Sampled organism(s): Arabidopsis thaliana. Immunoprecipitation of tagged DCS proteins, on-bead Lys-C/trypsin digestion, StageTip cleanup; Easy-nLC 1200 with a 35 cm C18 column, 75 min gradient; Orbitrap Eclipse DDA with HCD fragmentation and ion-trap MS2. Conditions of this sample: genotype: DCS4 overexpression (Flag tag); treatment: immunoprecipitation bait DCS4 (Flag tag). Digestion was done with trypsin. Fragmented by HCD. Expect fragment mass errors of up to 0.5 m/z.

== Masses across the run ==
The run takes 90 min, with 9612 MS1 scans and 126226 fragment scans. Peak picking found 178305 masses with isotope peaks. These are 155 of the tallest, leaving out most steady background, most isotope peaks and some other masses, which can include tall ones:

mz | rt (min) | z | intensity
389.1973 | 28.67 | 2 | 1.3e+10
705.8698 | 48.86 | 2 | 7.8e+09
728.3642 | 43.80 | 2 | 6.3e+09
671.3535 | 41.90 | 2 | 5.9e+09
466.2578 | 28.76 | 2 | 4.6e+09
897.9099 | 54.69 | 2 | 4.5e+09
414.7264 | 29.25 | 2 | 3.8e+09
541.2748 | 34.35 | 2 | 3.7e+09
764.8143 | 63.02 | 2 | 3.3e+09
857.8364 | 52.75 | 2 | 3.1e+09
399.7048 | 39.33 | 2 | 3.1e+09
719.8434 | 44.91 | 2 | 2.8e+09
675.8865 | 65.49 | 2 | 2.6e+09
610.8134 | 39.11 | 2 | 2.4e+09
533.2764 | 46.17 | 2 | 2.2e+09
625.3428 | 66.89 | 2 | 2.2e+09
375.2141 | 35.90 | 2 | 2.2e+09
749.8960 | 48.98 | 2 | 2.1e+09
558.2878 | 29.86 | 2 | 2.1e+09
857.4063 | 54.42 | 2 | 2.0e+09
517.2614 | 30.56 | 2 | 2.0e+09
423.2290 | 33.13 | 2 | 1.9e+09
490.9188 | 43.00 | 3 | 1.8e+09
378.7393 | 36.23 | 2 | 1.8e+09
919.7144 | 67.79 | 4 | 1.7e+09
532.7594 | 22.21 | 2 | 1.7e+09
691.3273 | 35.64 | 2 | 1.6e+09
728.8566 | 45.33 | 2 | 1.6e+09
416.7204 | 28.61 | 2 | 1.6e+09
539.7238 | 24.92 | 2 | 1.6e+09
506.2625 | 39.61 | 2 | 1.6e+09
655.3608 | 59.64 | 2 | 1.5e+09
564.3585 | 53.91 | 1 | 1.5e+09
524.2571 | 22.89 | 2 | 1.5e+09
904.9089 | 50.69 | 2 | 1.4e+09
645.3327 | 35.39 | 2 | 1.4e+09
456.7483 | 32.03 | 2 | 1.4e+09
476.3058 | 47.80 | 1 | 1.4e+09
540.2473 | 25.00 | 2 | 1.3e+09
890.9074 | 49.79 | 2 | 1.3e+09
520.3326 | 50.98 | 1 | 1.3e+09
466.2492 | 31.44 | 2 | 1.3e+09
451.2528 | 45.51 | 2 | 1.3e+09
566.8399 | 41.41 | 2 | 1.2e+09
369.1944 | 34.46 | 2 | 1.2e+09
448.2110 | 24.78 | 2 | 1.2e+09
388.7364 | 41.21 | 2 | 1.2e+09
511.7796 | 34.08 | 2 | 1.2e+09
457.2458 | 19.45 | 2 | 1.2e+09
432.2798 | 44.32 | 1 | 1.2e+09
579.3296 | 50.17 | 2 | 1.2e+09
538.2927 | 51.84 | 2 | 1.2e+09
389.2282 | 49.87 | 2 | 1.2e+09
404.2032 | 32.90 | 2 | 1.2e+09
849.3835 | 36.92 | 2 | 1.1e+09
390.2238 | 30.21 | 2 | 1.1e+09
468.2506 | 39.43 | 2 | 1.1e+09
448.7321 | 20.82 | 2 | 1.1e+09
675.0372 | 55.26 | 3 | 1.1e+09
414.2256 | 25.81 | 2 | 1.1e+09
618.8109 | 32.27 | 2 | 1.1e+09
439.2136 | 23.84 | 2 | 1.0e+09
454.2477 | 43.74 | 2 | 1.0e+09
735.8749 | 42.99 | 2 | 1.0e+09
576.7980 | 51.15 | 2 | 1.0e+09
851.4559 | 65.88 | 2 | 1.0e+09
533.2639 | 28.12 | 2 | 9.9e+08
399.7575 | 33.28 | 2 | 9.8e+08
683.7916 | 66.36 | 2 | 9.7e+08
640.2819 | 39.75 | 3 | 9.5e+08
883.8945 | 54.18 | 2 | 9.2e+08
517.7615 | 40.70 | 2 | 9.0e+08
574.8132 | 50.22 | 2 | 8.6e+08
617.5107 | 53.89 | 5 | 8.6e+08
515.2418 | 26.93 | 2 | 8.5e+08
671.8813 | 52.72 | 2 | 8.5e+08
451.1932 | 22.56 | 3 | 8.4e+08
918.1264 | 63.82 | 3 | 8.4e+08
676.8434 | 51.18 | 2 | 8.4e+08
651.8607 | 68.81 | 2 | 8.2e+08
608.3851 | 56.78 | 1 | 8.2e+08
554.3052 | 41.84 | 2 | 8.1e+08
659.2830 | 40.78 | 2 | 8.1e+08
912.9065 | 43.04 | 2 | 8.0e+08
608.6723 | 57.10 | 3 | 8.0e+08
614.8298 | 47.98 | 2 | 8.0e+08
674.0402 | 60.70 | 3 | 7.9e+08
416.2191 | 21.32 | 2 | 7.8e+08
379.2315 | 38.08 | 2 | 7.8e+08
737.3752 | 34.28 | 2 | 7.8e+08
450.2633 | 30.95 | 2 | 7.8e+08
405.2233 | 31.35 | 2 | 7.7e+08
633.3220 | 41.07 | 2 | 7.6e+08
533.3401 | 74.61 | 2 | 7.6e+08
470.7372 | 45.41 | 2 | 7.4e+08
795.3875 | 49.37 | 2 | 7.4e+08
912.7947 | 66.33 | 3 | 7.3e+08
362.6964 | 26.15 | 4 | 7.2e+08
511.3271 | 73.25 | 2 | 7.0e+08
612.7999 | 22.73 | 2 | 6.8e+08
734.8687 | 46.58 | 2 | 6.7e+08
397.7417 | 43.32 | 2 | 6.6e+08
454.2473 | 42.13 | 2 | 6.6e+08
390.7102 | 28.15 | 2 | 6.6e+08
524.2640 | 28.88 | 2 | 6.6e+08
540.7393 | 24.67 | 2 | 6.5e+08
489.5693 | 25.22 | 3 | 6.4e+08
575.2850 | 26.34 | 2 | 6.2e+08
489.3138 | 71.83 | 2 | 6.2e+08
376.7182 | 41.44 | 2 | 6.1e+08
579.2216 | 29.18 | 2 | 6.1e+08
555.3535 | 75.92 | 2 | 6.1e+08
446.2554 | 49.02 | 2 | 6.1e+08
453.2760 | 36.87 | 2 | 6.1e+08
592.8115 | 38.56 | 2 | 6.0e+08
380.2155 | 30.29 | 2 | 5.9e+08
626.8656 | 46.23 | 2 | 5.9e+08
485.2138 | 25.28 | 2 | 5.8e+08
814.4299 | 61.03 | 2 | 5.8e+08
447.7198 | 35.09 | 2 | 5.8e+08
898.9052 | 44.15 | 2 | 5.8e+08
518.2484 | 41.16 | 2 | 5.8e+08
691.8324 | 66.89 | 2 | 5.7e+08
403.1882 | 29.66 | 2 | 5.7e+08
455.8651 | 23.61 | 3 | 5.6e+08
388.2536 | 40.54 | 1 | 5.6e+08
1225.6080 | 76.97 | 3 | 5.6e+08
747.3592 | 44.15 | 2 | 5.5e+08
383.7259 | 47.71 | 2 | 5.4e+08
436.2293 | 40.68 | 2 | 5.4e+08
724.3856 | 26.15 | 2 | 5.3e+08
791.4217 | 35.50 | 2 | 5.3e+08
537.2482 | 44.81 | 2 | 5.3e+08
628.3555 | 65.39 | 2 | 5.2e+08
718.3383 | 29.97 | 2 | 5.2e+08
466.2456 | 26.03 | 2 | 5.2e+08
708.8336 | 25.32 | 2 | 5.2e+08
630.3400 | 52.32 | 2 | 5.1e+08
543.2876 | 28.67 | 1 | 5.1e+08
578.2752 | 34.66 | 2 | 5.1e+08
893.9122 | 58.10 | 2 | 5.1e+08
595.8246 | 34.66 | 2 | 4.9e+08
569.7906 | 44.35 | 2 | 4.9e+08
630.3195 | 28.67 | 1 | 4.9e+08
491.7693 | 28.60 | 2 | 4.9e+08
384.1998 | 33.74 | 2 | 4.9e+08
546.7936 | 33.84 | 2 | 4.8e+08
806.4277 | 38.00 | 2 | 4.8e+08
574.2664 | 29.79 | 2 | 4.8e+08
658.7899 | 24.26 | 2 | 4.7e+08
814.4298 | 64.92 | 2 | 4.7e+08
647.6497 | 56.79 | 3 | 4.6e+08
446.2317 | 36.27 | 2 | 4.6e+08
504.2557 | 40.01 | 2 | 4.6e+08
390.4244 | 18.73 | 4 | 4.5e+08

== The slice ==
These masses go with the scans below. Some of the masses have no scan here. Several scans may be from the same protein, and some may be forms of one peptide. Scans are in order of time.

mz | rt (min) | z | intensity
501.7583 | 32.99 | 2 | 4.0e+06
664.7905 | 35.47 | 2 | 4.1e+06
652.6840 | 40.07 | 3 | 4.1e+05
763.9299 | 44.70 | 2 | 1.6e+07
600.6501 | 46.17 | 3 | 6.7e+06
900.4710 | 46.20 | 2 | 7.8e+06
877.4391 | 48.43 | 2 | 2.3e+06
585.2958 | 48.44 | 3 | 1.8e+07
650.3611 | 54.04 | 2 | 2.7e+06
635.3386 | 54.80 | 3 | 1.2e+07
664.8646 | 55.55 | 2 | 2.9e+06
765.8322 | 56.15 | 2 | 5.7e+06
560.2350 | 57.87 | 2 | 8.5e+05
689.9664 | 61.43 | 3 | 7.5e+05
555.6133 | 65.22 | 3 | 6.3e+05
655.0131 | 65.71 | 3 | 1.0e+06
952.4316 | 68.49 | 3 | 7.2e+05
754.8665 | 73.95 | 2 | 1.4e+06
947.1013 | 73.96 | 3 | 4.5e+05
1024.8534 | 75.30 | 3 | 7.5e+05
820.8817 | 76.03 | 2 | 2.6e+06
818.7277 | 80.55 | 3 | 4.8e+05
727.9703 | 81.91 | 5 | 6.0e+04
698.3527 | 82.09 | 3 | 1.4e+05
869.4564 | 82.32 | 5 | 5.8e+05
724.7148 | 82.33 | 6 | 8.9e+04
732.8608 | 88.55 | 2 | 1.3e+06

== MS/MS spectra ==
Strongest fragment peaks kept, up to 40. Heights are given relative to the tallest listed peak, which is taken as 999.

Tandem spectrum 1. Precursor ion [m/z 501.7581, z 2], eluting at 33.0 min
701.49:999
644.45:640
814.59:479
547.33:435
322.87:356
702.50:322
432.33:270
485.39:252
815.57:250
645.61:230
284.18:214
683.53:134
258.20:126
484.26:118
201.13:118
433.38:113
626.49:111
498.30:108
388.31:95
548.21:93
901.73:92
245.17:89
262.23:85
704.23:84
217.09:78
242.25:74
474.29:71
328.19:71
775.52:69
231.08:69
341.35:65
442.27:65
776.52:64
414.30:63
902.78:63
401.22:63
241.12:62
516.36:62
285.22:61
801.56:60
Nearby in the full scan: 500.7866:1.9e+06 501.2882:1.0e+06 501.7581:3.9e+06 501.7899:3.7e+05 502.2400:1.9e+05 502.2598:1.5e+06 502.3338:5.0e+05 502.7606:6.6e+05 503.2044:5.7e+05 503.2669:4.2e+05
Matched peaks:
- 231.08: y2+
- 284.18: b3-H2O+ or y3-H2O+
- 341.35: y4-H2O+
- 498.30: b5-H2O+
- 516.36: b5+
- 626.49: b6-H2O+
- 644.45: b6+
- 645.61: b6+ isotope
- 683.53: b7-H2O+ or y7-H2O+
- 701.49: y7+
- 702.50: y7+ isotope
- 901.73: y9+
- 902.78: y9+ isotope
Peptide call: TTVITQGADP
Certainty: 0.98

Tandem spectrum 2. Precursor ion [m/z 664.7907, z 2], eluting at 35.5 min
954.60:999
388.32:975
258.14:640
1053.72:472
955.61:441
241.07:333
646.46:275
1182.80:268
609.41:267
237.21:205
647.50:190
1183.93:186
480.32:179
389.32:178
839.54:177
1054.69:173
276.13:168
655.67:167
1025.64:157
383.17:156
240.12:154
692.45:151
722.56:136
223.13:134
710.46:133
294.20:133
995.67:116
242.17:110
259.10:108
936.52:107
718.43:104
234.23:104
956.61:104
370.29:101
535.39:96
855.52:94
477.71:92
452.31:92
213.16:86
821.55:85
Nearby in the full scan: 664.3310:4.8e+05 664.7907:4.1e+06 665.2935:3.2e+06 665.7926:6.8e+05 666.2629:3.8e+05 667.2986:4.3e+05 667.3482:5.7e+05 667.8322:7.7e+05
Matched peaks:
- 237.21: b2+
- 276.13: y2+ or b3-H2O+
- 294.20: b3+
- 452.31: a4+
- 480.32: b4+
- 609.41: b5+
- 692.45: b6-H2O+
- 710.46: b6+
- 821.55: b7-H2O+
- 839.54: b7+
- 936.52: b8-H2O+
- 954.60: b8+
- 955.61: b8+ isotope
- 1025.64: a9+
- 1053.72: b9+
- 1054.69: b9+ isotope
Peptide call: VHGWETEDVEQ
Certainty: 0.99

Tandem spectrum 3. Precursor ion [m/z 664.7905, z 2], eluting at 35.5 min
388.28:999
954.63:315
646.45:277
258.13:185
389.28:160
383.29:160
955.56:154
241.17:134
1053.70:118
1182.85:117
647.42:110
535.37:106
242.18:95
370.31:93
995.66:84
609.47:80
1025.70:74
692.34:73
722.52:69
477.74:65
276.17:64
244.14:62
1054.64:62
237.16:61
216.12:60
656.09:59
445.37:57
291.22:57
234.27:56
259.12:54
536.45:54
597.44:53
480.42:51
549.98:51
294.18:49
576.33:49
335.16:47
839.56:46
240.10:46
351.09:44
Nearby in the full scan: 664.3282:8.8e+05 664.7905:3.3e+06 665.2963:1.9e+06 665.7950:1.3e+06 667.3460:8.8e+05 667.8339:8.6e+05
Same precursor as scan 2 and at about the same time. Shared peaks include scan 2's b2+, b3+, b4+, b5+, b7+, b8+ and b9+.
Matched peaks:
- 237.16: b2+
- 294.18: b3+
- 480.42: b4+
- 609.47: b5+
- 656.09: p-H2O++
- 839.56: b7+
- 954.63: b8+
- 955.56: b8+ isotope
- 1025.70: a9+
- 1053.70: b9+
- 1054.64: b9+ isotope
- 1182.85: b10+
Peptide call: VHGWETEDVEQ
Certainty: 0.99

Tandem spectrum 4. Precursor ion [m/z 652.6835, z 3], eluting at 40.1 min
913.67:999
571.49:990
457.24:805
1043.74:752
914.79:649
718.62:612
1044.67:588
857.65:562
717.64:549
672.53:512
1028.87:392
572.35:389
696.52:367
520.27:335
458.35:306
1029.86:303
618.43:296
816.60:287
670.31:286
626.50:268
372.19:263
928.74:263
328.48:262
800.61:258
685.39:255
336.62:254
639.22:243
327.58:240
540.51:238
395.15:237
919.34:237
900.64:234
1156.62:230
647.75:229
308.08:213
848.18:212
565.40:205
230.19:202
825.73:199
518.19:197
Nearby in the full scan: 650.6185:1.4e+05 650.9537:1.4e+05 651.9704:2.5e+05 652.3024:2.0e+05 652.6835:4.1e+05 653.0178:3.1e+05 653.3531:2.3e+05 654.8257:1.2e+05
Matched peaks:
- 457.24: y9++
- 571.49: b5+
- 572.35: b5+ isotope
- 618.43: y6+
- 670.31: b13++
- 672.53: b6+
- 717.64: y7+
- 800.61: b7+
- 816.60: y8+
- 857.65: b8+
- 900.64: y18++
- 913.67: y9+
- 914.79: y9+ isotope
- 928.74: b9+
- 1043.74: b10+
- 1044.67: b10+ isotope
- 1156.62: y12+
Peptide call: RTTVITQGADPVVVAEDGK
Certainty: 0.99

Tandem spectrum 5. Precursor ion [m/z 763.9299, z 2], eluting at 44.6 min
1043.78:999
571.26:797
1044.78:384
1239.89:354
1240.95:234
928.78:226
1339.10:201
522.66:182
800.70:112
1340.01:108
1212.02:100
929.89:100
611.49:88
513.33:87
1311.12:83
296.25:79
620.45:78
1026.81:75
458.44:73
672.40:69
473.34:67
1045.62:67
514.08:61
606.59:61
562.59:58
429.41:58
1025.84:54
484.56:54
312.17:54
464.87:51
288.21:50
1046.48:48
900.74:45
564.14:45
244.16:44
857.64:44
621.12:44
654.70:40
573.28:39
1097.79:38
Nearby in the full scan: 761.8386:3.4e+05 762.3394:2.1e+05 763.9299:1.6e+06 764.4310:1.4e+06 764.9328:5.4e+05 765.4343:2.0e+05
Relative to scan 4, this peptide measures about 429.18 Da lighter. The peaks in common include that scan's b7+, b8+, b9+ and b10+. Shifted by that mass: scan 4's y9+ to 484.56 (y5+ here).
Matched peaks:
- 429.41: b8++
- 458.44: b4+
- 484.56: y5+
- 522.66: b10++
- 571.26: b11++
- 611.49: b12-H2O++
- 654.70: b6-H2O+
- 800.70: b7+
- 857.64: b8+
- 900.74: a9+
- 928.78: b9+
- 929.89: b9+ isotope
- 1025.84: b10-H2O+
- 1026.81: b10-NH3+
- 1043.78: b10+
- 1044.78: b10+ isotope
- 1239.89: b12+
- 1240.95: b12+ isotope
- 1339.10: b13+
- 1340.01: b13+ isotope
Peptide call: RTTVITQGADPVVVA
Certainty: 0.99

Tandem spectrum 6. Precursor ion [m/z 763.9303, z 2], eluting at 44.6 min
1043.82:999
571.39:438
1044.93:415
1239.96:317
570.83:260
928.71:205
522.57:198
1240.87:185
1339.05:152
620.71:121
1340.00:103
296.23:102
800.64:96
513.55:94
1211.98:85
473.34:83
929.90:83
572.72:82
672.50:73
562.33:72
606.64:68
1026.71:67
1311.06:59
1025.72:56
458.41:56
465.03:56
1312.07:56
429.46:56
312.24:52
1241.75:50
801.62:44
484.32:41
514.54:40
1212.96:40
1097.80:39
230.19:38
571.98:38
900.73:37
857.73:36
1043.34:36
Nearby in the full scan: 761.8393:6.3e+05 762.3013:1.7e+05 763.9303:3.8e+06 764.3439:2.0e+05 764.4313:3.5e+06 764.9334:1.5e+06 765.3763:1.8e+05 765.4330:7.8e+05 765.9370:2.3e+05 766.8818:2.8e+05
The same precursor as scan 5 and at about the same time. Recurring here: scan 5's b8++, b9+, b10+, b10++, b11++, b12+, b13+ and y5+.
Matched peaks:
- 230.19: a2+
- 429.46: b8++
- 458.41: b4+
- 465.03: b9++
- 484.32: y5+
- 513.55: b10-H2O++
- 522.57: b10++
- 570.83: b11++
- 571.39: b5+
- 620.71: b12++
- 672.50: b6+
- 800.64: b7+
- 801.62: b7+ isotope
- 857.73: b8+
- 900.73: a9+
- 928.71: b9+
- 929.90: b9+ isotope
- 1025.72: b10-H2O+
- 1026.71: b10-NH3+
- 1043.82: b10+
- 1044.93: b10+ isotope
- 1211.98: a12+
- 1239.96: b12+
- 1240.87: b12+ isotope
- 1339.05: b13+
- 1340.00: b13+ isotope
Peptide call: RTTVITQGADPVVVA
Certainty: 0.99

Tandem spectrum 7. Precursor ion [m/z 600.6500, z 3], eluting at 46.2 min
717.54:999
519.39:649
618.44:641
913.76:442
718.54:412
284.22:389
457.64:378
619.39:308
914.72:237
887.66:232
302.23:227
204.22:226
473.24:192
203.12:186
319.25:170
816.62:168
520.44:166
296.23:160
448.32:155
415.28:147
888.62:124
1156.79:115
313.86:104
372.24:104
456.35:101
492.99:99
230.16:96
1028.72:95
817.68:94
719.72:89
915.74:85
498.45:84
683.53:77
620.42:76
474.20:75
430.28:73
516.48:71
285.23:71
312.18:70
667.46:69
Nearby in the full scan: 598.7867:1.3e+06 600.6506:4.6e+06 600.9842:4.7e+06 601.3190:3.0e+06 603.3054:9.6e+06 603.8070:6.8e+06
Against scan 4, this peptide measures about 156.10 Da lighter. The peaks in common include that scan's y6+, y7+, y8+, y9+, y9++ and y12+. Shifted by that mass: scan 4's b5+ to 415.28 (b4+ here), b6+ to 516.48 (b5+ here), b10+ to 887.66 (b9+ here).
Matched peaks:
- 203.12: b2+
- 204.22: y2+
- 284.22: b3-H2O+
- 302.23: b3+ or y3-NH3+
- 319.25: y3+
- 415.28: b4+
- 430.28: y4-H2O+
- 448.32: y4+
- 457.64: y9++
- 492.99: b10++
- 498.45: b5-H2O+
- 516.48: b5+
- 519.39: y5+
- 520.44: y5+ isotope
- 618.44: y6+
- 619.39: y6+ isotope
- 683.53: b7-H2O+
- 717.54: y7+
- 718.54: y7+ isotope
- 816.62: y8+
- 817.68: y8+ isotope
- 887.66: b9+
- 888.62: b9+ isotope
- 913.76: y9+
- 914.72: y9+ isotope
- 1028.72: y10+
- 1156.79: y12+
Peptide call: TTVITQGADPVVVAEDGK
Certainty: 0.99

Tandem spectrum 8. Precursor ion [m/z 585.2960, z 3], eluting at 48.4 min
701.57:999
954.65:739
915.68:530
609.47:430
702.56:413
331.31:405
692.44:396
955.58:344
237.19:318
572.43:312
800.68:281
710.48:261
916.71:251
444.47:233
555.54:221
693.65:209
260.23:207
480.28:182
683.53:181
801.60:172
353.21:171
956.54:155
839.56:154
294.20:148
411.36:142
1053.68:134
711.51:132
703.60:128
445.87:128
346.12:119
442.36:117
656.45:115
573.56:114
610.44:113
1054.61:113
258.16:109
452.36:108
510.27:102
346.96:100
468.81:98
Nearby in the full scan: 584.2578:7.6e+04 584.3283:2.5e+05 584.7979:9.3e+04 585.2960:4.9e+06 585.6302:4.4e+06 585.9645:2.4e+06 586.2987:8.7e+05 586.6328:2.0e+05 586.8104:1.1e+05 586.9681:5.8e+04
Against scan 2, this peptide measures about 425.30 Da heavier. The peaks in common include that scan's b2+, b3+, b4+, b5+, b6+, b7+, b8+ and b9+.
Matched peaks:
- 237.19: b2+
- 260.23: y2+
- 294.20: b3+
- 331.31: y3+
- 411.36: b7-H2O++
- 444.47: y4+
- 452.36: a4+
- 468.81: b8-H2O++
- 480.28: b4+
- 555.54: y5-NH3+
- 572.43: y5+
- 609.47: b5+
- 610.44: b5+ isotope
- 683.53: y6-H2O+
- 692.44: b6-H2O+
- 701.57: y6+
- 702.56: y6+ isotope
- 710.48: b6+
- 711.51: b6+ isotope
- 800.68: y7+
- 801.60: y7+ isotope
- 839.56: b7+
- 915.68: y8+
- 916.71: y8+ isotope
- 954.65: b8+
- 955.58: b8+ isotope
- 1053.68: b9+
- 1054.61: b9+ isotope
Peptide call: VHGWETEDVEQIAIK
Certainty: 0.99

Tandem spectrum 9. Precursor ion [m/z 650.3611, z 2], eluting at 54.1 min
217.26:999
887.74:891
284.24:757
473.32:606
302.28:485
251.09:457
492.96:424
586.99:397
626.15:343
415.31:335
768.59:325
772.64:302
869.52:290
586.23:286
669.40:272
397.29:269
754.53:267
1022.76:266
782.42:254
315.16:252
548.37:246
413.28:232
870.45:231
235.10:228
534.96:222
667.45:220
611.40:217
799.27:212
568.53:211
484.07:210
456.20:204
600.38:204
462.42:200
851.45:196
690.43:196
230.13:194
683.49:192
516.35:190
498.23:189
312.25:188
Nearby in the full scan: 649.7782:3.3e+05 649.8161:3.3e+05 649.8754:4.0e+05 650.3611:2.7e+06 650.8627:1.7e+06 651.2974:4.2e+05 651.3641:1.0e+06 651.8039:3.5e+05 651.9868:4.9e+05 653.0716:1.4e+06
Relative to scan 7, this peptide measures about 500.22 Da lighter. Shared peaks include that scan's b4+, b5+ and b9+. Shifted by that mass: scan 7's y7+ to 217.26 (y2+ here), y9+ to 413.28 (y4+ here).
Matched peaks:
- 217.26: y2+
- 284.24: b3-H2O+
- 302.28: b3+
- 397.29: b4-H2O+
- 413.28: y4+
- 415.31: b4+
- 498.23: b5-H2O+
- 516.35: b5+
- 683.49: b7-H2O+
- 754.53: b8-H2O+
- 772.64: b8+
- 869.52: b9-H2O+
- 887.74: b9+
Peptide call: TTVITQGADPVVV
Certainty: 0.99

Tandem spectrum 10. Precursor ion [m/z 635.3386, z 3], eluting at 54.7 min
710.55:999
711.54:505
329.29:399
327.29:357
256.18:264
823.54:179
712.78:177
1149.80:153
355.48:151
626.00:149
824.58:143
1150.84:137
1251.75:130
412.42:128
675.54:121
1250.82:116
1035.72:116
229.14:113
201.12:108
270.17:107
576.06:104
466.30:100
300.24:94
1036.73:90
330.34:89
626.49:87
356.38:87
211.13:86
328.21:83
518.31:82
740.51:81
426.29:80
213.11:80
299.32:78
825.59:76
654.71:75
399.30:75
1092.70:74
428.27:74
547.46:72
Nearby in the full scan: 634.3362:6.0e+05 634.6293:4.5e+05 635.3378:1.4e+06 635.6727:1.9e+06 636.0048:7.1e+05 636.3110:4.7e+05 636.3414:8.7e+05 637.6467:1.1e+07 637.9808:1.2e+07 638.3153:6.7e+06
Matched peaks:
- 256.18: b3+
- 299.32: a4+
- 327.29: b4+
- 329.29: y3+
- 412.42: y7++
- 426.29: b5+
- 466.30: y4+
- 518.31: y9++
- 626.00: y12++
- 654.71: b7+
- 675.54: y13++
- 710.55: y6+
- 711.54: y6+ isotope
- 823.54: y7+
- 1035.72: y9+
- 1036.73: y9+ isotope
- 1092.70: y10+
- 1149.80: y11+
- 1150.84: y11+ isotope
- 1250.82: y12+
Peptide call: GVVAVEVTGGPDIPFHPGR
Certainty: 0.99

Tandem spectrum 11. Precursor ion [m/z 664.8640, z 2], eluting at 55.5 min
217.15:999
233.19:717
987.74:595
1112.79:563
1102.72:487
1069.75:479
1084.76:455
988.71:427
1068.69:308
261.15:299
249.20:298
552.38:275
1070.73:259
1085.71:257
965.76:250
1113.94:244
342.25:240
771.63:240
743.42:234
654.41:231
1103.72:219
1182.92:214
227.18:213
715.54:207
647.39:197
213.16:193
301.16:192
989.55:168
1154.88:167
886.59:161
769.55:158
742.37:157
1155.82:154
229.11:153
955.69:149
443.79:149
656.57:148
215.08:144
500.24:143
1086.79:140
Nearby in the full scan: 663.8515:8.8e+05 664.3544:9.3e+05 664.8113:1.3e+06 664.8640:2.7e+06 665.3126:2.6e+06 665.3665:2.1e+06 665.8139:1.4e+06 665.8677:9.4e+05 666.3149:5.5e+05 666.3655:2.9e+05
Matched peaks:
- 217.15: y2+
- 227.18: b2+
- 342.25: b3+
- 552.38: b5+
- 965.76: b8+
- 987.74: y8+
- 988.71: y8+ isotope
- 1102.72: y9+
- 1103.72: y9+ isotope
- 1112.79: b9+
- 1113.94: b9+ isotope
Peptide call: LLDPIREQFPT
Certainty: 0.98

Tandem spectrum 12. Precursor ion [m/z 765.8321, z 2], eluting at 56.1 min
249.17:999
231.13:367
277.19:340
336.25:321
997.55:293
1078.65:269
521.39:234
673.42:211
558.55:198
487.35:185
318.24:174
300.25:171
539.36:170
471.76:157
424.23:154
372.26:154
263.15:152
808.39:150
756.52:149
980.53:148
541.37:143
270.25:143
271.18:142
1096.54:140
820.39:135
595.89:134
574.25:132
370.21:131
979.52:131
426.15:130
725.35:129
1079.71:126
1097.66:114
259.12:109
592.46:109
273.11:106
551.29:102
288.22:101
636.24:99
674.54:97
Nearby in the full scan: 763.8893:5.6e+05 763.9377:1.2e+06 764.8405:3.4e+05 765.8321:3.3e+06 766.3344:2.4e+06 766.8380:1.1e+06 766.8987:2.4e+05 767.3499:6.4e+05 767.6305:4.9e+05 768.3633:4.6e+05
Matched peaks:
- 231.13: y2-H2O+
- 249.17: y2+ or a2+
- 259.12: b2-H2O+
- 277.19: b2+
- 318.24: y3-H2O+
- 336.25: y3+
- 424.23: b3+
- 539.36: b4+
- 725.35: b6+
- 808.39: b7-H2O+
- 979.52: b9-H2O+
- 980.53: b9-NH3+
- 997.55: b9+
- 1096.54: b10+
- 1097.66: b10+ isotope
Peptide call: EFFDADTGNVVSTE
Certainty: 0.99

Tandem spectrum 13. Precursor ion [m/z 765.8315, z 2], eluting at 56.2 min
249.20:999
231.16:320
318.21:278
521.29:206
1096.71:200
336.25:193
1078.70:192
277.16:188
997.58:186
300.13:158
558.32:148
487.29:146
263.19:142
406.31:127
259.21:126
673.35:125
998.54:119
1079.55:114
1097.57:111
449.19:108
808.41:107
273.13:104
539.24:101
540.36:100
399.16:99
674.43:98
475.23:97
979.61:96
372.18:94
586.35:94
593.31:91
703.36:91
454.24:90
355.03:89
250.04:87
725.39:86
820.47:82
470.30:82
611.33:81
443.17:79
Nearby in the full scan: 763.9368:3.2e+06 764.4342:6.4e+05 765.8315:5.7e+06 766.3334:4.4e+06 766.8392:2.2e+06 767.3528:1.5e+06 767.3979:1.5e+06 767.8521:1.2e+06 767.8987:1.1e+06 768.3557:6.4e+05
The same precursor as scan 12 and at about the same time. The peaks in common include scan 12's b2+, b4+, b6+, b9+, b10+ and y3+.
Matched peaks:
- 231.16: y2-H2O+
- 249.20: y2+ or a2+
- 259.21: b2-H2O+
- 277.16: b2+
- 318.21: y3-H2O+
- 336.25: y3+
- 406.31: b3-H2O+
- 521.29: b4-H2O+
- 539.24: b4+
- 725.39: b6+
- 808.41: b7-H2O+
- 979.61: b9-H2O+
- 997.58: b9+
- 998.54: b9+ isotope
- 1096.71: b10+
- 1097.57: b10+ isotope
Peptide call: EFFDADTGNVVSTE
Certainty: 0.99

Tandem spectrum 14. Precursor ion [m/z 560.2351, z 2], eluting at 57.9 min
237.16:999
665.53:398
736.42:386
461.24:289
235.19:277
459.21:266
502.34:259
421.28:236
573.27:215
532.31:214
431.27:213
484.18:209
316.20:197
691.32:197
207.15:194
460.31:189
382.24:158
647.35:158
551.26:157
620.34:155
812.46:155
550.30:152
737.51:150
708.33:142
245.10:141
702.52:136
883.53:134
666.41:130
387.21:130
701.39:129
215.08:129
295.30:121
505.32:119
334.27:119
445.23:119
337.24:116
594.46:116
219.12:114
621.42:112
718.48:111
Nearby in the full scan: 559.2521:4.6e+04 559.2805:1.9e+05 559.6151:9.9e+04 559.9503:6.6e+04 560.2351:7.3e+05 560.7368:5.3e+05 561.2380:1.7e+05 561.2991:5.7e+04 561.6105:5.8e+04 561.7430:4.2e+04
Matched peaks:
- 207.15: a2+
- 235.19: b2+
- 237.16: y2+
- 421.28: b4+
- 532.31: b5-H2O+
- 550.30: b5+
- 551.26: p-H2O++
- 647.35: b6-H2O+
- 665.53: b6+
- 666.41: b6+ isotope
- 708.33: a7+
- 736.42: b7+
- 737.51: b7+ isotope
- 883.53: b8+
Peptide call: YAADEDAFFA
Certainty: 0.99

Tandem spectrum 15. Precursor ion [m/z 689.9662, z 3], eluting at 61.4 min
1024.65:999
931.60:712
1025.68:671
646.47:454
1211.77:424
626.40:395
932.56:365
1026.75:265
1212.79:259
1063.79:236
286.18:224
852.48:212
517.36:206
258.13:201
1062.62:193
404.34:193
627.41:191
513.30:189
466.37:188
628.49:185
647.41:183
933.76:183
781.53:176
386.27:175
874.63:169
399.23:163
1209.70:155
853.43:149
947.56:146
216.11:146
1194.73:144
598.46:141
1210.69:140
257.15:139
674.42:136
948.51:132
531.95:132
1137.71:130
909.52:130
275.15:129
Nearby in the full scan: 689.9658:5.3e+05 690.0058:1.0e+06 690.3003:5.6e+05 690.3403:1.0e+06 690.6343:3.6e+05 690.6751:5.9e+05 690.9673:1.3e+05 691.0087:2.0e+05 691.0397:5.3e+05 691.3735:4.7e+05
Matched peaks:
- 216.11: b2+
- 466.37: y3+
- 531.95: y9++
- 674.42: y5+
- 874.63: b16-H2O++
- 947.56: y8+
- 1062.62: y9+
- 1209.70: y10+
- 1210.69: y10+ isotope
Peptide call: NTLDGLNMFDGTDAHYFH
Certainty: 0.70

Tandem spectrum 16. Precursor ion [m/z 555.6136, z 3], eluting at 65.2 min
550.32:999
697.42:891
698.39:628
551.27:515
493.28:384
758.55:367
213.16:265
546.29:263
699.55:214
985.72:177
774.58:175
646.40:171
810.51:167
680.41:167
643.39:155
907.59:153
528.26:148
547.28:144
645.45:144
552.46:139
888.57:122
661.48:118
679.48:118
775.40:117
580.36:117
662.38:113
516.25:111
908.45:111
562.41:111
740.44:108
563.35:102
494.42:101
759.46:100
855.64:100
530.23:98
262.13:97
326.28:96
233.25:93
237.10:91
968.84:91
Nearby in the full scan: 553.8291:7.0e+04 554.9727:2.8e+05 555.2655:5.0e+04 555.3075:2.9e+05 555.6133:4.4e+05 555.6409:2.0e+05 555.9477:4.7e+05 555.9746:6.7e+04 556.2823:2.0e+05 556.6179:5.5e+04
Matched peaks:
- 213.16: b2+
- 326.28: b3+
- 493.28: y4+
- 494.42: y4+ isotope
- 528.26: b5+
- 550.32: y5+
- 643.39: b6+
- 661.48: y12-H2O++
- 697.42: y6+
- 740.44: b7-H2O+
- 758.55: b7+
- 759.46: b7+ isotope
- 810.51: y7+
- 907.59: y8+
- 908.45: y8+ isotope
Peptide call: IVLDSDDPLFGGFNR
Certainty: 0.99

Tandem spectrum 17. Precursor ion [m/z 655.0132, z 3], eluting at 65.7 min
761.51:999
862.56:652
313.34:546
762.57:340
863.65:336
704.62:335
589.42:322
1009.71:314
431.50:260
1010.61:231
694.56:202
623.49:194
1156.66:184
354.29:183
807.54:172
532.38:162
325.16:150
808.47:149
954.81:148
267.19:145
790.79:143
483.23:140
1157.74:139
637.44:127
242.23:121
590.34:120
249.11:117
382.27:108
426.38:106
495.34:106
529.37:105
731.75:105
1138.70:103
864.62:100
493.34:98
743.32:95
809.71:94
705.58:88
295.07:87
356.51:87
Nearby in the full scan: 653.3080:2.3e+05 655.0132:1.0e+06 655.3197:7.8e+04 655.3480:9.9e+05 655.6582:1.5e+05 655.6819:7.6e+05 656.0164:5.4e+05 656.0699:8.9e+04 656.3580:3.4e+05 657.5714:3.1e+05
Matched peaks:
- 313.34: b3+
- 426.38: b4+
- 431.50: y4+
- 483.23: b5+
- 532.38: y5+
- 589.42: y6+
- 590.34: y6+ isotope
- 637.44: b7+
- 694.56: b8+
- 704.62: y7+
- 705.58: y7+ isotope
- 761.51: y8+
- 762.57: y8+ isotope
- 807.54: b9+
- 862.56: y9+
- 863.65: y9+ isotope
- 954.81: b10+
- 1009.71: y10+
- 1010.61: y10+ isotope
- 1156.66: y11+
- 1157.74: y11+ isotope
Peptide call: AIQIGPGGIFFTGDGTGQVK
Certainty: 0.99

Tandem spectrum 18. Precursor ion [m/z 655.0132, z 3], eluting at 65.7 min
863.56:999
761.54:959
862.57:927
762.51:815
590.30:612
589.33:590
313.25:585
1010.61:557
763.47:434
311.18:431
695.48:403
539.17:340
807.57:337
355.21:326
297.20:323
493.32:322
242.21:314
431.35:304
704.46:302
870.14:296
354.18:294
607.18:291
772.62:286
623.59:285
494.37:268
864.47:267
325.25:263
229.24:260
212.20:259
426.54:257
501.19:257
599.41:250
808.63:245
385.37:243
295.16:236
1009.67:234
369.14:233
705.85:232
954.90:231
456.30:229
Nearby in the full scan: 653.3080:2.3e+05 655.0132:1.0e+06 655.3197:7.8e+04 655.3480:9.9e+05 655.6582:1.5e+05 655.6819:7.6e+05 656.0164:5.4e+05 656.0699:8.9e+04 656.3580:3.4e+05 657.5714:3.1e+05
The same precursor as scan 17 and at about the same time. Shared peaks include scan 17's b3+, b9+, y4+, y6+, y7+, y8+, y9+ and y10+.
Matched peaks:
- 229.24: y2-NH3+
- 313.25: b3+
- 431.35: y4+
- 589.33: y6+
- 704.46: y7+
- 761.54: y8+
- 807.57: b9+
- 862.57: y9+
- 1009.67: y10+
Peptide call: AIQIGPGGIFFTGDGTGQVK
Certainty: 0.90

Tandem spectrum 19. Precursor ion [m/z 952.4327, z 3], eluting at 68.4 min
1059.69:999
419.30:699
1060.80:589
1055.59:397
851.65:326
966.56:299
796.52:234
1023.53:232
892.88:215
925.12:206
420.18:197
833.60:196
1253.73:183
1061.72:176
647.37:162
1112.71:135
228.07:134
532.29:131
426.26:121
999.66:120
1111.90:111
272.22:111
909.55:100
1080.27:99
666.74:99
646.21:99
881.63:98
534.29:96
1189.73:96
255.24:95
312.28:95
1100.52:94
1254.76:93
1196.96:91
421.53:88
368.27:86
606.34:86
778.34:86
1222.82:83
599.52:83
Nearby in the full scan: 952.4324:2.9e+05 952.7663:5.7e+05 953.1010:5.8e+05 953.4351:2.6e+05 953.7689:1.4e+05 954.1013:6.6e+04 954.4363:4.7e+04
Matched peaks:
- 228.07: b3+
- 255.24: y2-NH3+
- 272.22: y2+
- 419.30: y3+
- 420.18: y3+ isotope
- 534.29: y4+
- 647.37: y5+
- 833.60: y6+
- 1059.69: y8+
- 1060.80: y8+ isotope
- 1111.90: y18++
- 1253.73: y10+
- 1254.76: y10+ isotope
Peptide call: GLGGEGYLNFM[+15.9949]GNEFGHPEWIDFPR
Certainty: 0.90

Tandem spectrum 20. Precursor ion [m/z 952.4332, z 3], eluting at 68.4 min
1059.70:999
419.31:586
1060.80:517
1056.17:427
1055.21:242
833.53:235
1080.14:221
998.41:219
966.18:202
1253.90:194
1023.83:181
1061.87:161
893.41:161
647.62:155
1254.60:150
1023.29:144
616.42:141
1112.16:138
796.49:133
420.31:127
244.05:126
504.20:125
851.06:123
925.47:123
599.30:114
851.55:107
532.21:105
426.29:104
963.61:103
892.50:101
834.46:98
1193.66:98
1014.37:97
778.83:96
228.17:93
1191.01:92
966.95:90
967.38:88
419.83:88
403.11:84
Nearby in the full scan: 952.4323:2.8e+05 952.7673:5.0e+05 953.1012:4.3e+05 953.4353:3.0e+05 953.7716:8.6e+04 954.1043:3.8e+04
The same precursor as scan 19 and at about the same time. Shared peaks include that scan's b3+, y3+, y5+, y6+, y8+ and y10+.
Matched peaks:
- 228.17: b3+
- 419.31: y3+
- 616.42: b7-H2O+
- 647.62: y5+
- 833.53: y6+
- 834.46: y6+ isotope
- 851.06: y14++
- 998.41: y16++
- 1055.21: y17++
- 1059.70: y8+
- 1060.80: y8+ isotope
- 1253.90: y10+
Peptide call: GLGGEGYLNFM[+15.9949]GNEFGHPEWIDFPR
Certainty: 0.90

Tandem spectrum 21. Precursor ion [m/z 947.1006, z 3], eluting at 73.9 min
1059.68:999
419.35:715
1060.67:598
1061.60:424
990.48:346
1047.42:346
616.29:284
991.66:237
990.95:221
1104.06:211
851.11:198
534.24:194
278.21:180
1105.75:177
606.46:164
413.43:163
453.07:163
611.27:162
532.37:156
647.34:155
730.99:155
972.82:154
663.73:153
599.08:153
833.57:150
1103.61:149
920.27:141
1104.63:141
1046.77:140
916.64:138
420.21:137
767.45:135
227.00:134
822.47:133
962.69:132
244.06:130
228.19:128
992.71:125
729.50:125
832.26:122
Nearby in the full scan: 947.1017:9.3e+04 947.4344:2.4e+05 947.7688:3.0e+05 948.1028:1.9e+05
Relative to scan 19, the neutral mass is about 16.00 Da lighter. The peaks in common include scan 19's y3+, y4+, y5+, y6+ and y8+. Shifted by that mass, divided by the ion's charge: that scan's y18++ to 1103.61.
Matched peaks:
- 419.35: y3+
- 420.21: y3+ isotope
- 534.24: y4+
- 599.08: b12++ or y9++
- 616.29: b7-H2O+
- 647.34: y5+
- 729.50: b8-H2O+
- 822.47: y13++ or b16++
- 833.57: y6+
- 851.11: y14++
- 916.64: y15++
- 962.69: y7+
- 1047.42: y17++
- 1059.68: y8+
- 1060.67: y8+ isotope
- 1103.61: y18++
Peptide call: GLGGEGYLNFMGNEFGHPEWIDFPR
Certainty: 0.99

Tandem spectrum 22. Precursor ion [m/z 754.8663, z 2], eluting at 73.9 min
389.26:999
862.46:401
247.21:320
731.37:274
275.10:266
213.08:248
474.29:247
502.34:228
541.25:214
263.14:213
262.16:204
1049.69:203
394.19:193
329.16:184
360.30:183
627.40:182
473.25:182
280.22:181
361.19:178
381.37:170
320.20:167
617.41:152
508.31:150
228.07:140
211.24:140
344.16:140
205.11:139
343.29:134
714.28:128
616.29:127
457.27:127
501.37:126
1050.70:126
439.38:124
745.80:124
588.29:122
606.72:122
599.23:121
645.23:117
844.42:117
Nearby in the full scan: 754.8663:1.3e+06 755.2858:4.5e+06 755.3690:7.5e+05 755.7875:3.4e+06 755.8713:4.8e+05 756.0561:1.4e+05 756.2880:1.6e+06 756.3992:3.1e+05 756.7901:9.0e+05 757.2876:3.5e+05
Compared with scan 16, this peptide measures about 156.10 Da lighter. The peaks in common include scan 16's b2+. Moved by the same mass: scan 16's y5+ to 394.19 (y4+ here), y6+ to 541.25 (y5+ here).
Matched peaks:
- 213.08: b2+
- 262.16: y2-H2O+
- 263.14: y2-NH3+
- 280.22: y2+
- 320.20: y3-NH3+
- 394.19: y4+
- 541.25: y5+
- 745.80: p-H2O++
Peptide call: IVLDSDDPLFGGFN
Certainty: 0.60

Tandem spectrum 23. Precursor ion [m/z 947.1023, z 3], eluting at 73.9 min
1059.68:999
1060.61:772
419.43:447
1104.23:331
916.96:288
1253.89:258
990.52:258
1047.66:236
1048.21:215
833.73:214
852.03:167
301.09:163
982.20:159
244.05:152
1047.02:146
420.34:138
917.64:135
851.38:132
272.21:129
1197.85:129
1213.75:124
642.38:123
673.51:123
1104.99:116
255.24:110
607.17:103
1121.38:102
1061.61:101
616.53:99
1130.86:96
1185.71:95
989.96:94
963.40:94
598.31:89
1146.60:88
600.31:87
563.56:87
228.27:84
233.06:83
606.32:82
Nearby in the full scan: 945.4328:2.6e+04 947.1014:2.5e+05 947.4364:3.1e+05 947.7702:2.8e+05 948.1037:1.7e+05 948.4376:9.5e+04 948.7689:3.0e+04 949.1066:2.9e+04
Same precursor as scan 21 and at about the same time. Shared peaks include scan 21's y3+, y6+, y8+, y14++ and y17++.
Matched peaks:
- 228.27: b3+
- 255.24: y2-NH3+
- 272.21: y2+
- 419.43: y3+
- 420.34: y3+ isotope
- 616.53: b7-H2O+
- 833.73: y6+
- 851.38: y14++
- 989.96: y16++
- 1047.02: y17++
- 1059.68: y8+
- 1060.61: y8+ isotope
- 1213.75: y20++
- 1253.89: y10+
Peptide call: GLGGEGYLNFMGNEFGHPEWIDFPR
Certainty: 0.90

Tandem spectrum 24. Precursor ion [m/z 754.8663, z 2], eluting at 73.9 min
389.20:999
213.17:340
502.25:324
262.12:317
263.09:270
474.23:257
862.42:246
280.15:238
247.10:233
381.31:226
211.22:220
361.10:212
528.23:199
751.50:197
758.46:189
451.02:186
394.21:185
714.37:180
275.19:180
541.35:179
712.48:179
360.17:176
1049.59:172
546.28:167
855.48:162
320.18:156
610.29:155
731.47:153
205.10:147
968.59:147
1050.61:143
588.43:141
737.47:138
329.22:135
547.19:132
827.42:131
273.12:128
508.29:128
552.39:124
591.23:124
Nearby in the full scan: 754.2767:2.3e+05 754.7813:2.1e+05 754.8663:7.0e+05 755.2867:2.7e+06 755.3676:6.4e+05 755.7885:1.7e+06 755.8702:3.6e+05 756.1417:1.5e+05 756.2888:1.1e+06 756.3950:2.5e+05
Against scan 16, this peptide measures about 156.10 Da lighter. Recurring here: that scan's b2+, b5+ and b7+. Shifted by that mass: scan 16's y5+ to 394.21 (y4+ here), y6+ to 541.35 (y5+ here), y8+ to 751.50 (y7+ here).
Matched peaks:
- 213.17: b2+
- 262.12: y2-H2O+
- 280.15: y2+
- 320.18: y3-NH3+
- 394.21: y4+
- 528.23: b5+
- 541.35: y5+
- 751.50: y7+
- 758.46: b7+
- 827.42: a8+
- 855.48: b8+
- 968.59: b9+
Peptide call: IVLDSDDPLFGGFN
Certainty: 0.99

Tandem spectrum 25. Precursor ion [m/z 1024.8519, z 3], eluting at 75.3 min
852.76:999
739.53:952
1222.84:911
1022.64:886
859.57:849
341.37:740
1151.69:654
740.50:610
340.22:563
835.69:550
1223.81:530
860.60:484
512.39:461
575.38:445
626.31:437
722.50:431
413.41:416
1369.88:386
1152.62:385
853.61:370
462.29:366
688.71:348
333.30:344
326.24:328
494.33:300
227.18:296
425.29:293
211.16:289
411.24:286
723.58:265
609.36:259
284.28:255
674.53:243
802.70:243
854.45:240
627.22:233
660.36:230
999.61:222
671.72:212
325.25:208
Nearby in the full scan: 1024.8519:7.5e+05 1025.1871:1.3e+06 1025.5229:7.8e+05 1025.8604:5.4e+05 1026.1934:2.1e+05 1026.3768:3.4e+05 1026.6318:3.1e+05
Matched peaks:
- 284.28: b3+
- 333.30: y3+
- 413.41: b4+
- 462.29: y4+
- 494.33: b5-H2O+
- 512.39: b5+
- 575.38: y5+
- 609.36: b6-NH3+
- 626.31: b6+
- 627.22: b6+ isotope
- 674.53: y6+
- 739.53: b7+
- 802.70: y7+
- 852.76: b16++
- 859.57: y8+
- 860.60: y8+ isotope
- 1022.64: y9+
- 1151.69: y10+
- 1152.62: y10+ isotope
- 1222.84: y11+
- 1223.81: y11+ isotope
- 1369.88: y12+
Peptide call: SPVEVNLIPIEATPENFAEYGQVIEASR
Certainty: 0.99

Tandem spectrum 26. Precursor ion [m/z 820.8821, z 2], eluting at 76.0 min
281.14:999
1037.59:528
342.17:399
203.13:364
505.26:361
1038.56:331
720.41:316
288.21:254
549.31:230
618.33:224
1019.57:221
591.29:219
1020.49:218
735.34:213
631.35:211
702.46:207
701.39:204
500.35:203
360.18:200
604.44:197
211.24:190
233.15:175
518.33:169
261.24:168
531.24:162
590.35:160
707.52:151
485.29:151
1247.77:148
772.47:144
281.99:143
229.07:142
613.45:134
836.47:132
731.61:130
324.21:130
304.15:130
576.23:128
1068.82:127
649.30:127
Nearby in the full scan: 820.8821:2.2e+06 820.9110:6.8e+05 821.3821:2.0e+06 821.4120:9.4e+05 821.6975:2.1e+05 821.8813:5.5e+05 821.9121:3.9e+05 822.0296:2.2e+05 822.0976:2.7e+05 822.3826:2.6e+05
Matched peaks:
- 281.14: y2+
- 531.24: b6-H2O+
- 549.31: b6+
- 604.44: y5+
- 701.39: y6-NH3+
- 735.34: b7+
- 836.47: b8+
- 1019.57: b10-H2O+
- 1037.59: b10+
- 1038.56: b10+ isotope
- 1247.77: b12+
Peptide call: SGFEGAWTSNPLIFD
Certainty: 0.90

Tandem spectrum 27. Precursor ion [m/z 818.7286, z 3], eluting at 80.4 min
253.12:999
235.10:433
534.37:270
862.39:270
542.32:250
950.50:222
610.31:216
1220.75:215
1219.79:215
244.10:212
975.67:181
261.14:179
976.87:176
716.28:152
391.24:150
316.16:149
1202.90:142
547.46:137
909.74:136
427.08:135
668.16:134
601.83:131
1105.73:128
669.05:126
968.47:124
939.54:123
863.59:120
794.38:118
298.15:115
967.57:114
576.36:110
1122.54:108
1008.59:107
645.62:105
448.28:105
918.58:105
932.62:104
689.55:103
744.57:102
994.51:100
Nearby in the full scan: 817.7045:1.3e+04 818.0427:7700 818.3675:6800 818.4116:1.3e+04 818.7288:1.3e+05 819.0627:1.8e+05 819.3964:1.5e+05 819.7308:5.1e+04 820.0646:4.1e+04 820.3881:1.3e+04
Matched peaks:
- 235.10: y2-H2O+
- 244.10: b2+
- 253.12: y2+
- 391.24: b3+
- 448.28: b4+
- 534.37: y5+
- 547.46: b5+
- 610.31: y12++
- 716.28: b6-NH3+
- 862.39: b7+
- 863.59: b7+ isotope
- 975.67: b8+
- 1008.59: y10+
- 1122.54: y11+ or b9+
- 1219.79: y12+
Peptide call: NEFGVWEIFLPNNTDGSPAIPH
Certainty: 0.99

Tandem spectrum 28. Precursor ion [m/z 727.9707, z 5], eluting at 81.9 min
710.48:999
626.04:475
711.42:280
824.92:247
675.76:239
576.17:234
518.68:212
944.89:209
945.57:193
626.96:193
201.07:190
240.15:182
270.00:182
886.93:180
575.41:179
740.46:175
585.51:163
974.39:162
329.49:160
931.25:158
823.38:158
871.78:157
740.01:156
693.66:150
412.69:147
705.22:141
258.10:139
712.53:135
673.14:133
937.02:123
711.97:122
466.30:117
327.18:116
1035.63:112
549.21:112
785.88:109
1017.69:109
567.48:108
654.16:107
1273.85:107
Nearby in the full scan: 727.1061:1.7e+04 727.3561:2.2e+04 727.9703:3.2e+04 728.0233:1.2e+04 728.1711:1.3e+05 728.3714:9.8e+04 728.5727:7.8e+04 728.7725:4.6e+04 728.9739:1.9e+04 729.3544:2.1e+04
Compared with scan 10, the neutral mass is about 1731.82 Da heavier. Recurring here: scan 10's y3+, y4+, y6+, y7+, y9+, y9++, y12++ and y13++.
Matched peaks:
- 240.15: b2-H2O+
- 258.10: b2+
- 329.49: y3+
- 466.30: y4+
- 518.68: y9++
- 575.41: y11++ or a5+
- 626.04: y12++
- 675.76: y13++
- 710.48: y6+
- 711.42: y6+ isotope
- 823.38: y7+
- 824.92: y16++
- 974.39: y28+++
- 1017.69: y9-H2O+
- 1035.63: y9+
Peptide call: EQFPTISFADFHQLAGVVAVEVTGGPDIPFHPGR
Certainty: 0.90

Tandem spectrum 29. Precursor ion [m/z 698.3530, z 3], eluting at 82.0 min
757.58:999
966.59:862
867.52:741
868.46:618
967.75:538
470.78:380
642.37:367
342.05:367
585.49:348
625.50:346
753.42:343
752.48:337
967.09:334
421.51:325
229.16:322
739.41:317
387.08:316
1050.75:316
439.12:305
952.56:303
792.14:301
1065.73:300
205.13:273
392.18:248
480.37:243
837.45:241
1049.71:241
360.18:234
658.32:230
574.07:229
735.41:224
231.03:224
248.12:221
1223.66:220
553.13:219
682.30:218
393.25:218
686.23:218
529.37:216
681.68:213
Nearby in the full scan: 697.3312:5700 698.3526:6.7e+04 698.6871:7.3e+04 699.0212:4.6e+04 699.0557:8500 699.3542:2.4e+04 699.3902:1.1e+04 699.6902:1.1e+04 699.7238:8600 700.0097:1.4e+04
Matched peaks:
- 205.13: b2+
- 248.12: y2+
- 529.37: b5+
- 642.37: b6+
- 735.41: y6-NH3+
- 739.41: b7-H2O+
- 752.48: y6+
- 757.58: b7+
- 867.52: y7+
- 966.59: y8+
- 1065.73: y9+
- 1223.66: y11+
Peptide call: M[+15.9949]GNPLLDISAVVDDEFLTK
Certainty: 0.99

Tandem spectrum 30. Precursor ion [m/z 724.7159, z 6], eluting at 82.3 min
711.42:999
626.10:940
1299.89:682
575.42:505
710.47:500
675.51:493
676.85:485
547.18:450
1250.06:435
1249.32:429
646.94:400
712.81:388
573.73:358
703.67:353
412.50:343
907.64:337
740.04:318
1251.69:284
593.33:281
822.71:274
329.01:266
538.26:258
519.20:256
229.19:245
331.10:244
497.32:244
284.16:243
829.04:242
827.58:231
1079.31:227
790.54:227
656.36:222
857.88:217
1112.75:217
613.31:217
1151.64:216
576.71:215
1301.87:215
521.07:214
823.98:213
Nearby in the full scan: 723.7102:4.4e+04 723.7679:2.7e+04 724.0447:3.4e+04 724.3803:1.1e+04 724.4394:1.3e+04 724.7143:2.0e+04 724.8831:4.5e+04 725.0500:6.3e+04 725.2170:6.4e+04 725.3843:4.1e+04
Compared with scan 28, this peptide measures about 707.43 Da heavier. The peaks in common include that scan's y3+, y6+, y12++ and y13++.
Matched peaks:
- 329.01: y3+
- 412.50: y7++
- 575.42: y11++
- 613.31: y5+
- 626.10: y12++
- 675.51: y13++
- 710.47: y6+
- 712.81: b12++
- 740.04: y14++
- 790.54: b20+++
- 1112.75: b9+
- 1249.32: b22++
Peptide call: LLDPIREQFPTISFADFHQLAGVVAVEVTGGPDIPFHPGR
Certainty: 0.90

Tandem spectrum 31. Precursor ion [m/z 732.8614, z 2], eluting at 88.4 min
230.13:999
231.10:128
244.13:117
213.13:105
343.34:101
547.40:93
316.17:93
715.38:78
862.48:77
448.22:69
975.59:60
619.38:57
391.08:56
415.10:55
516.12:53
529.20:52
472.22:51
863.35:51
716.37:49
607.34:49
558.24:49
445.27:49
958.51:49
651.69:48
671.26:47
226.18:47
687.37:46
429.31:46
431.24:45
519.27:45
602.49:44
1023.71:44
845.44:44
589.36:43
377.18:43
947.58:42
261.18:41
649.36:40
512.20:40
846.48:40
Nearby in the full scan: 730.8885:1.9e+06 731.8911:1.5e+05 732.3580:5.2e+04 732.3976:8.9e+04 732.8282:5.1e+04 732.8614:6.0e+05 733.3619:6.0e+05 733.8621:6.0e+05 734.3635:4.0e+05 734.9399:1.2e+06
Compared with scan 27, the neutral mass is about 989.46 Da lighter. The peaks in common include that scan's b2+, b3+, b4+, b5+, b7+ and b8+. Moved by the same mass: scan 27's y12+ to 230.13 (y2+ here).
Matched peaks:
- 213.13: y2-NH3+
- 226.18: b2-H2O+
- 230.13: y2+
- 244.13: b2+
- 343.34: y3+
- 391.08: b3+
- 431.24: b4-NH3+
- 448.22: b4+
- 519.27: a5+
- 529.20: b5-H2O+
- 547.40: b5+
- 845.44: b7-NH3+
- 862.48: b7+
- 863.35: b7+ isotope
- 947.58: a8+
- 958.51: b8-NH3+
- 975.59: b8+
Peptide call: NEFGVWEIFLPN
Certainty: 0.99

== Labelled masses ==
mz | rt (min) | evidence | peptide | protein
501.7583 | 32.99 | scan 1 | TTVITQGADP | ADK2 (or a close relative)
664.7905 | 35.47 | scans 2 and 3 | VHGWETEDVEQ | ADK2
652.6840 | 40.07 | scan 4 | RTTVITQGADPVVVAEDGK | ADK2 (or a close relative)
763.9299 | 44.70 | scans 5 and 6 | RTTVITQGADPVVVA | ADK2 (or a close relative)
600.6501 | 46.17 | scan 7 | TTVITQGADPVVVAEDGK | ADK2 (or a close relative)
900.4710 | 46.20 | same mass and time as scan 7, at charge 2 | TTVITQGADPVVVAEDGK | ADK2 (or a close relative)
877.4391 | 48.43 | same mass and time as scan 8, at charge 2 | VHGWETEDVEQIAIK | ADK2
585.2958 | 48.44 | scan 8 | VHGWETEDVEQIAIK | ADK2
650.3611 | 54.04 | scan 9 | TTVITQGADPVVV | ADK2 (or a close relative)
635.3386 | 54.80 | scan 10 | GVVAVEVTGGPDIPFHPGR | APX1
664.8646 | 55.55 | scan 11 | LLDPIREQFPT | APX1
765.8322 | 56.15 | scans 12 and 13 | EFFDADTGNVVSTE | hypothetical protein (A0A654FMW9)
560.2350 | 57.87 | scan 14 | YAADEDAFFA | APX1
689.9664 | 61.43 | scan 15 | NTLDGLNMFDGTDAHYFH (uncertain) | SBE2.2, if the peptide is right
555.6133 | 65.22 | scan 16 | IVLDSDDPLFGGFNR | SBE2.2
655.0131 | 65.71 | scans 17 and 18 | AIQIGPGGIFFTGDGTGQVK | ZFWD2
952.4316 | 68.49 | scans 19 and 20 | GLGGEGYLNFM[+15.9949]GNEFGHPEWIDFPR | SBE2.2 (or a close relative)
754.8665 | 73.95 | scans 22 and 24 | IVLDSDDPLFGGFN | SBE2.2
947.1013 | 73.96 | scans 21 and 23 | GLGGEGYLNFMGNEFGHPEWIDFPR | SBE2.2 (or a close relative)
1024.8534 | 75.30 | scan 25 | SPVEVNLIPIEATPENFAEYGQVIEASR | At2g35830/F11F19.26 (Q9SJ67)
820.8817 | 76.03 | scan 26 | SGFEGAWTSNPLIFD | APX1
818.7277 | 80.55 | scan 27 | NEFGVWEIFLPNNTDGSPAIPH | SBE2.2
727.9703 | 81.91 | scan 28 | EQFPTISFADFHQLAGVVAVEVTGGPDIPFHPGR | APX1
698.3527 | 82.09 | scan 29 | M[+15.9949]GNPLLDISAVVDDEFLTK | ADK2
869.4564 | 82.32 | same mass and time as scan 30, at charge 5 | LLDPIREQFPTISFADFHQLAGVVAVEVTGGPDIPFHPGR | APX1
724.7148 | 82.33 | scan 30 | LLDPIREQFPTISFADFHQLAGVVAVEVTGGPDIPFHPGR | APX1
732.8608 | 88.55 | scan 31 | NEFGVWEIFLPN | SBE2.2

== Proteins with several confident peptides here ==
- Scans 1, 2, 3, 4, 5, 6, 7, 8, 9 and 29: 8 peptides of Adenosine kinase 2 (ADK2, Q9LZG0). These scans cover residues 14-32, 233-247 and 260-278 of its 345 residues. 5 of the peptides could also come from a close relative.
- Scans 10, 11, 14, 26, 28 and 30: 6 peptides of L-ascorbate peroxidase 1, cytosolic (APX1, Q05431). These scans cover residues 80-119, 173-187 and 224-233 of its 250 residues.
- Scans 16, 19, 20, 21, 23, 24, 27 and 31: 5 peptides of 1,4-alpha-glucan-branching enzyme 2-2, chloroplastic/amyloplastic (SBE2.2, Q9LZS3). These scans cover residues 210-231, 622-646 and 752-766 of its 805 residues. 1 of the peptides could also come from a close relative. Scans 15 and 22 may belong here too.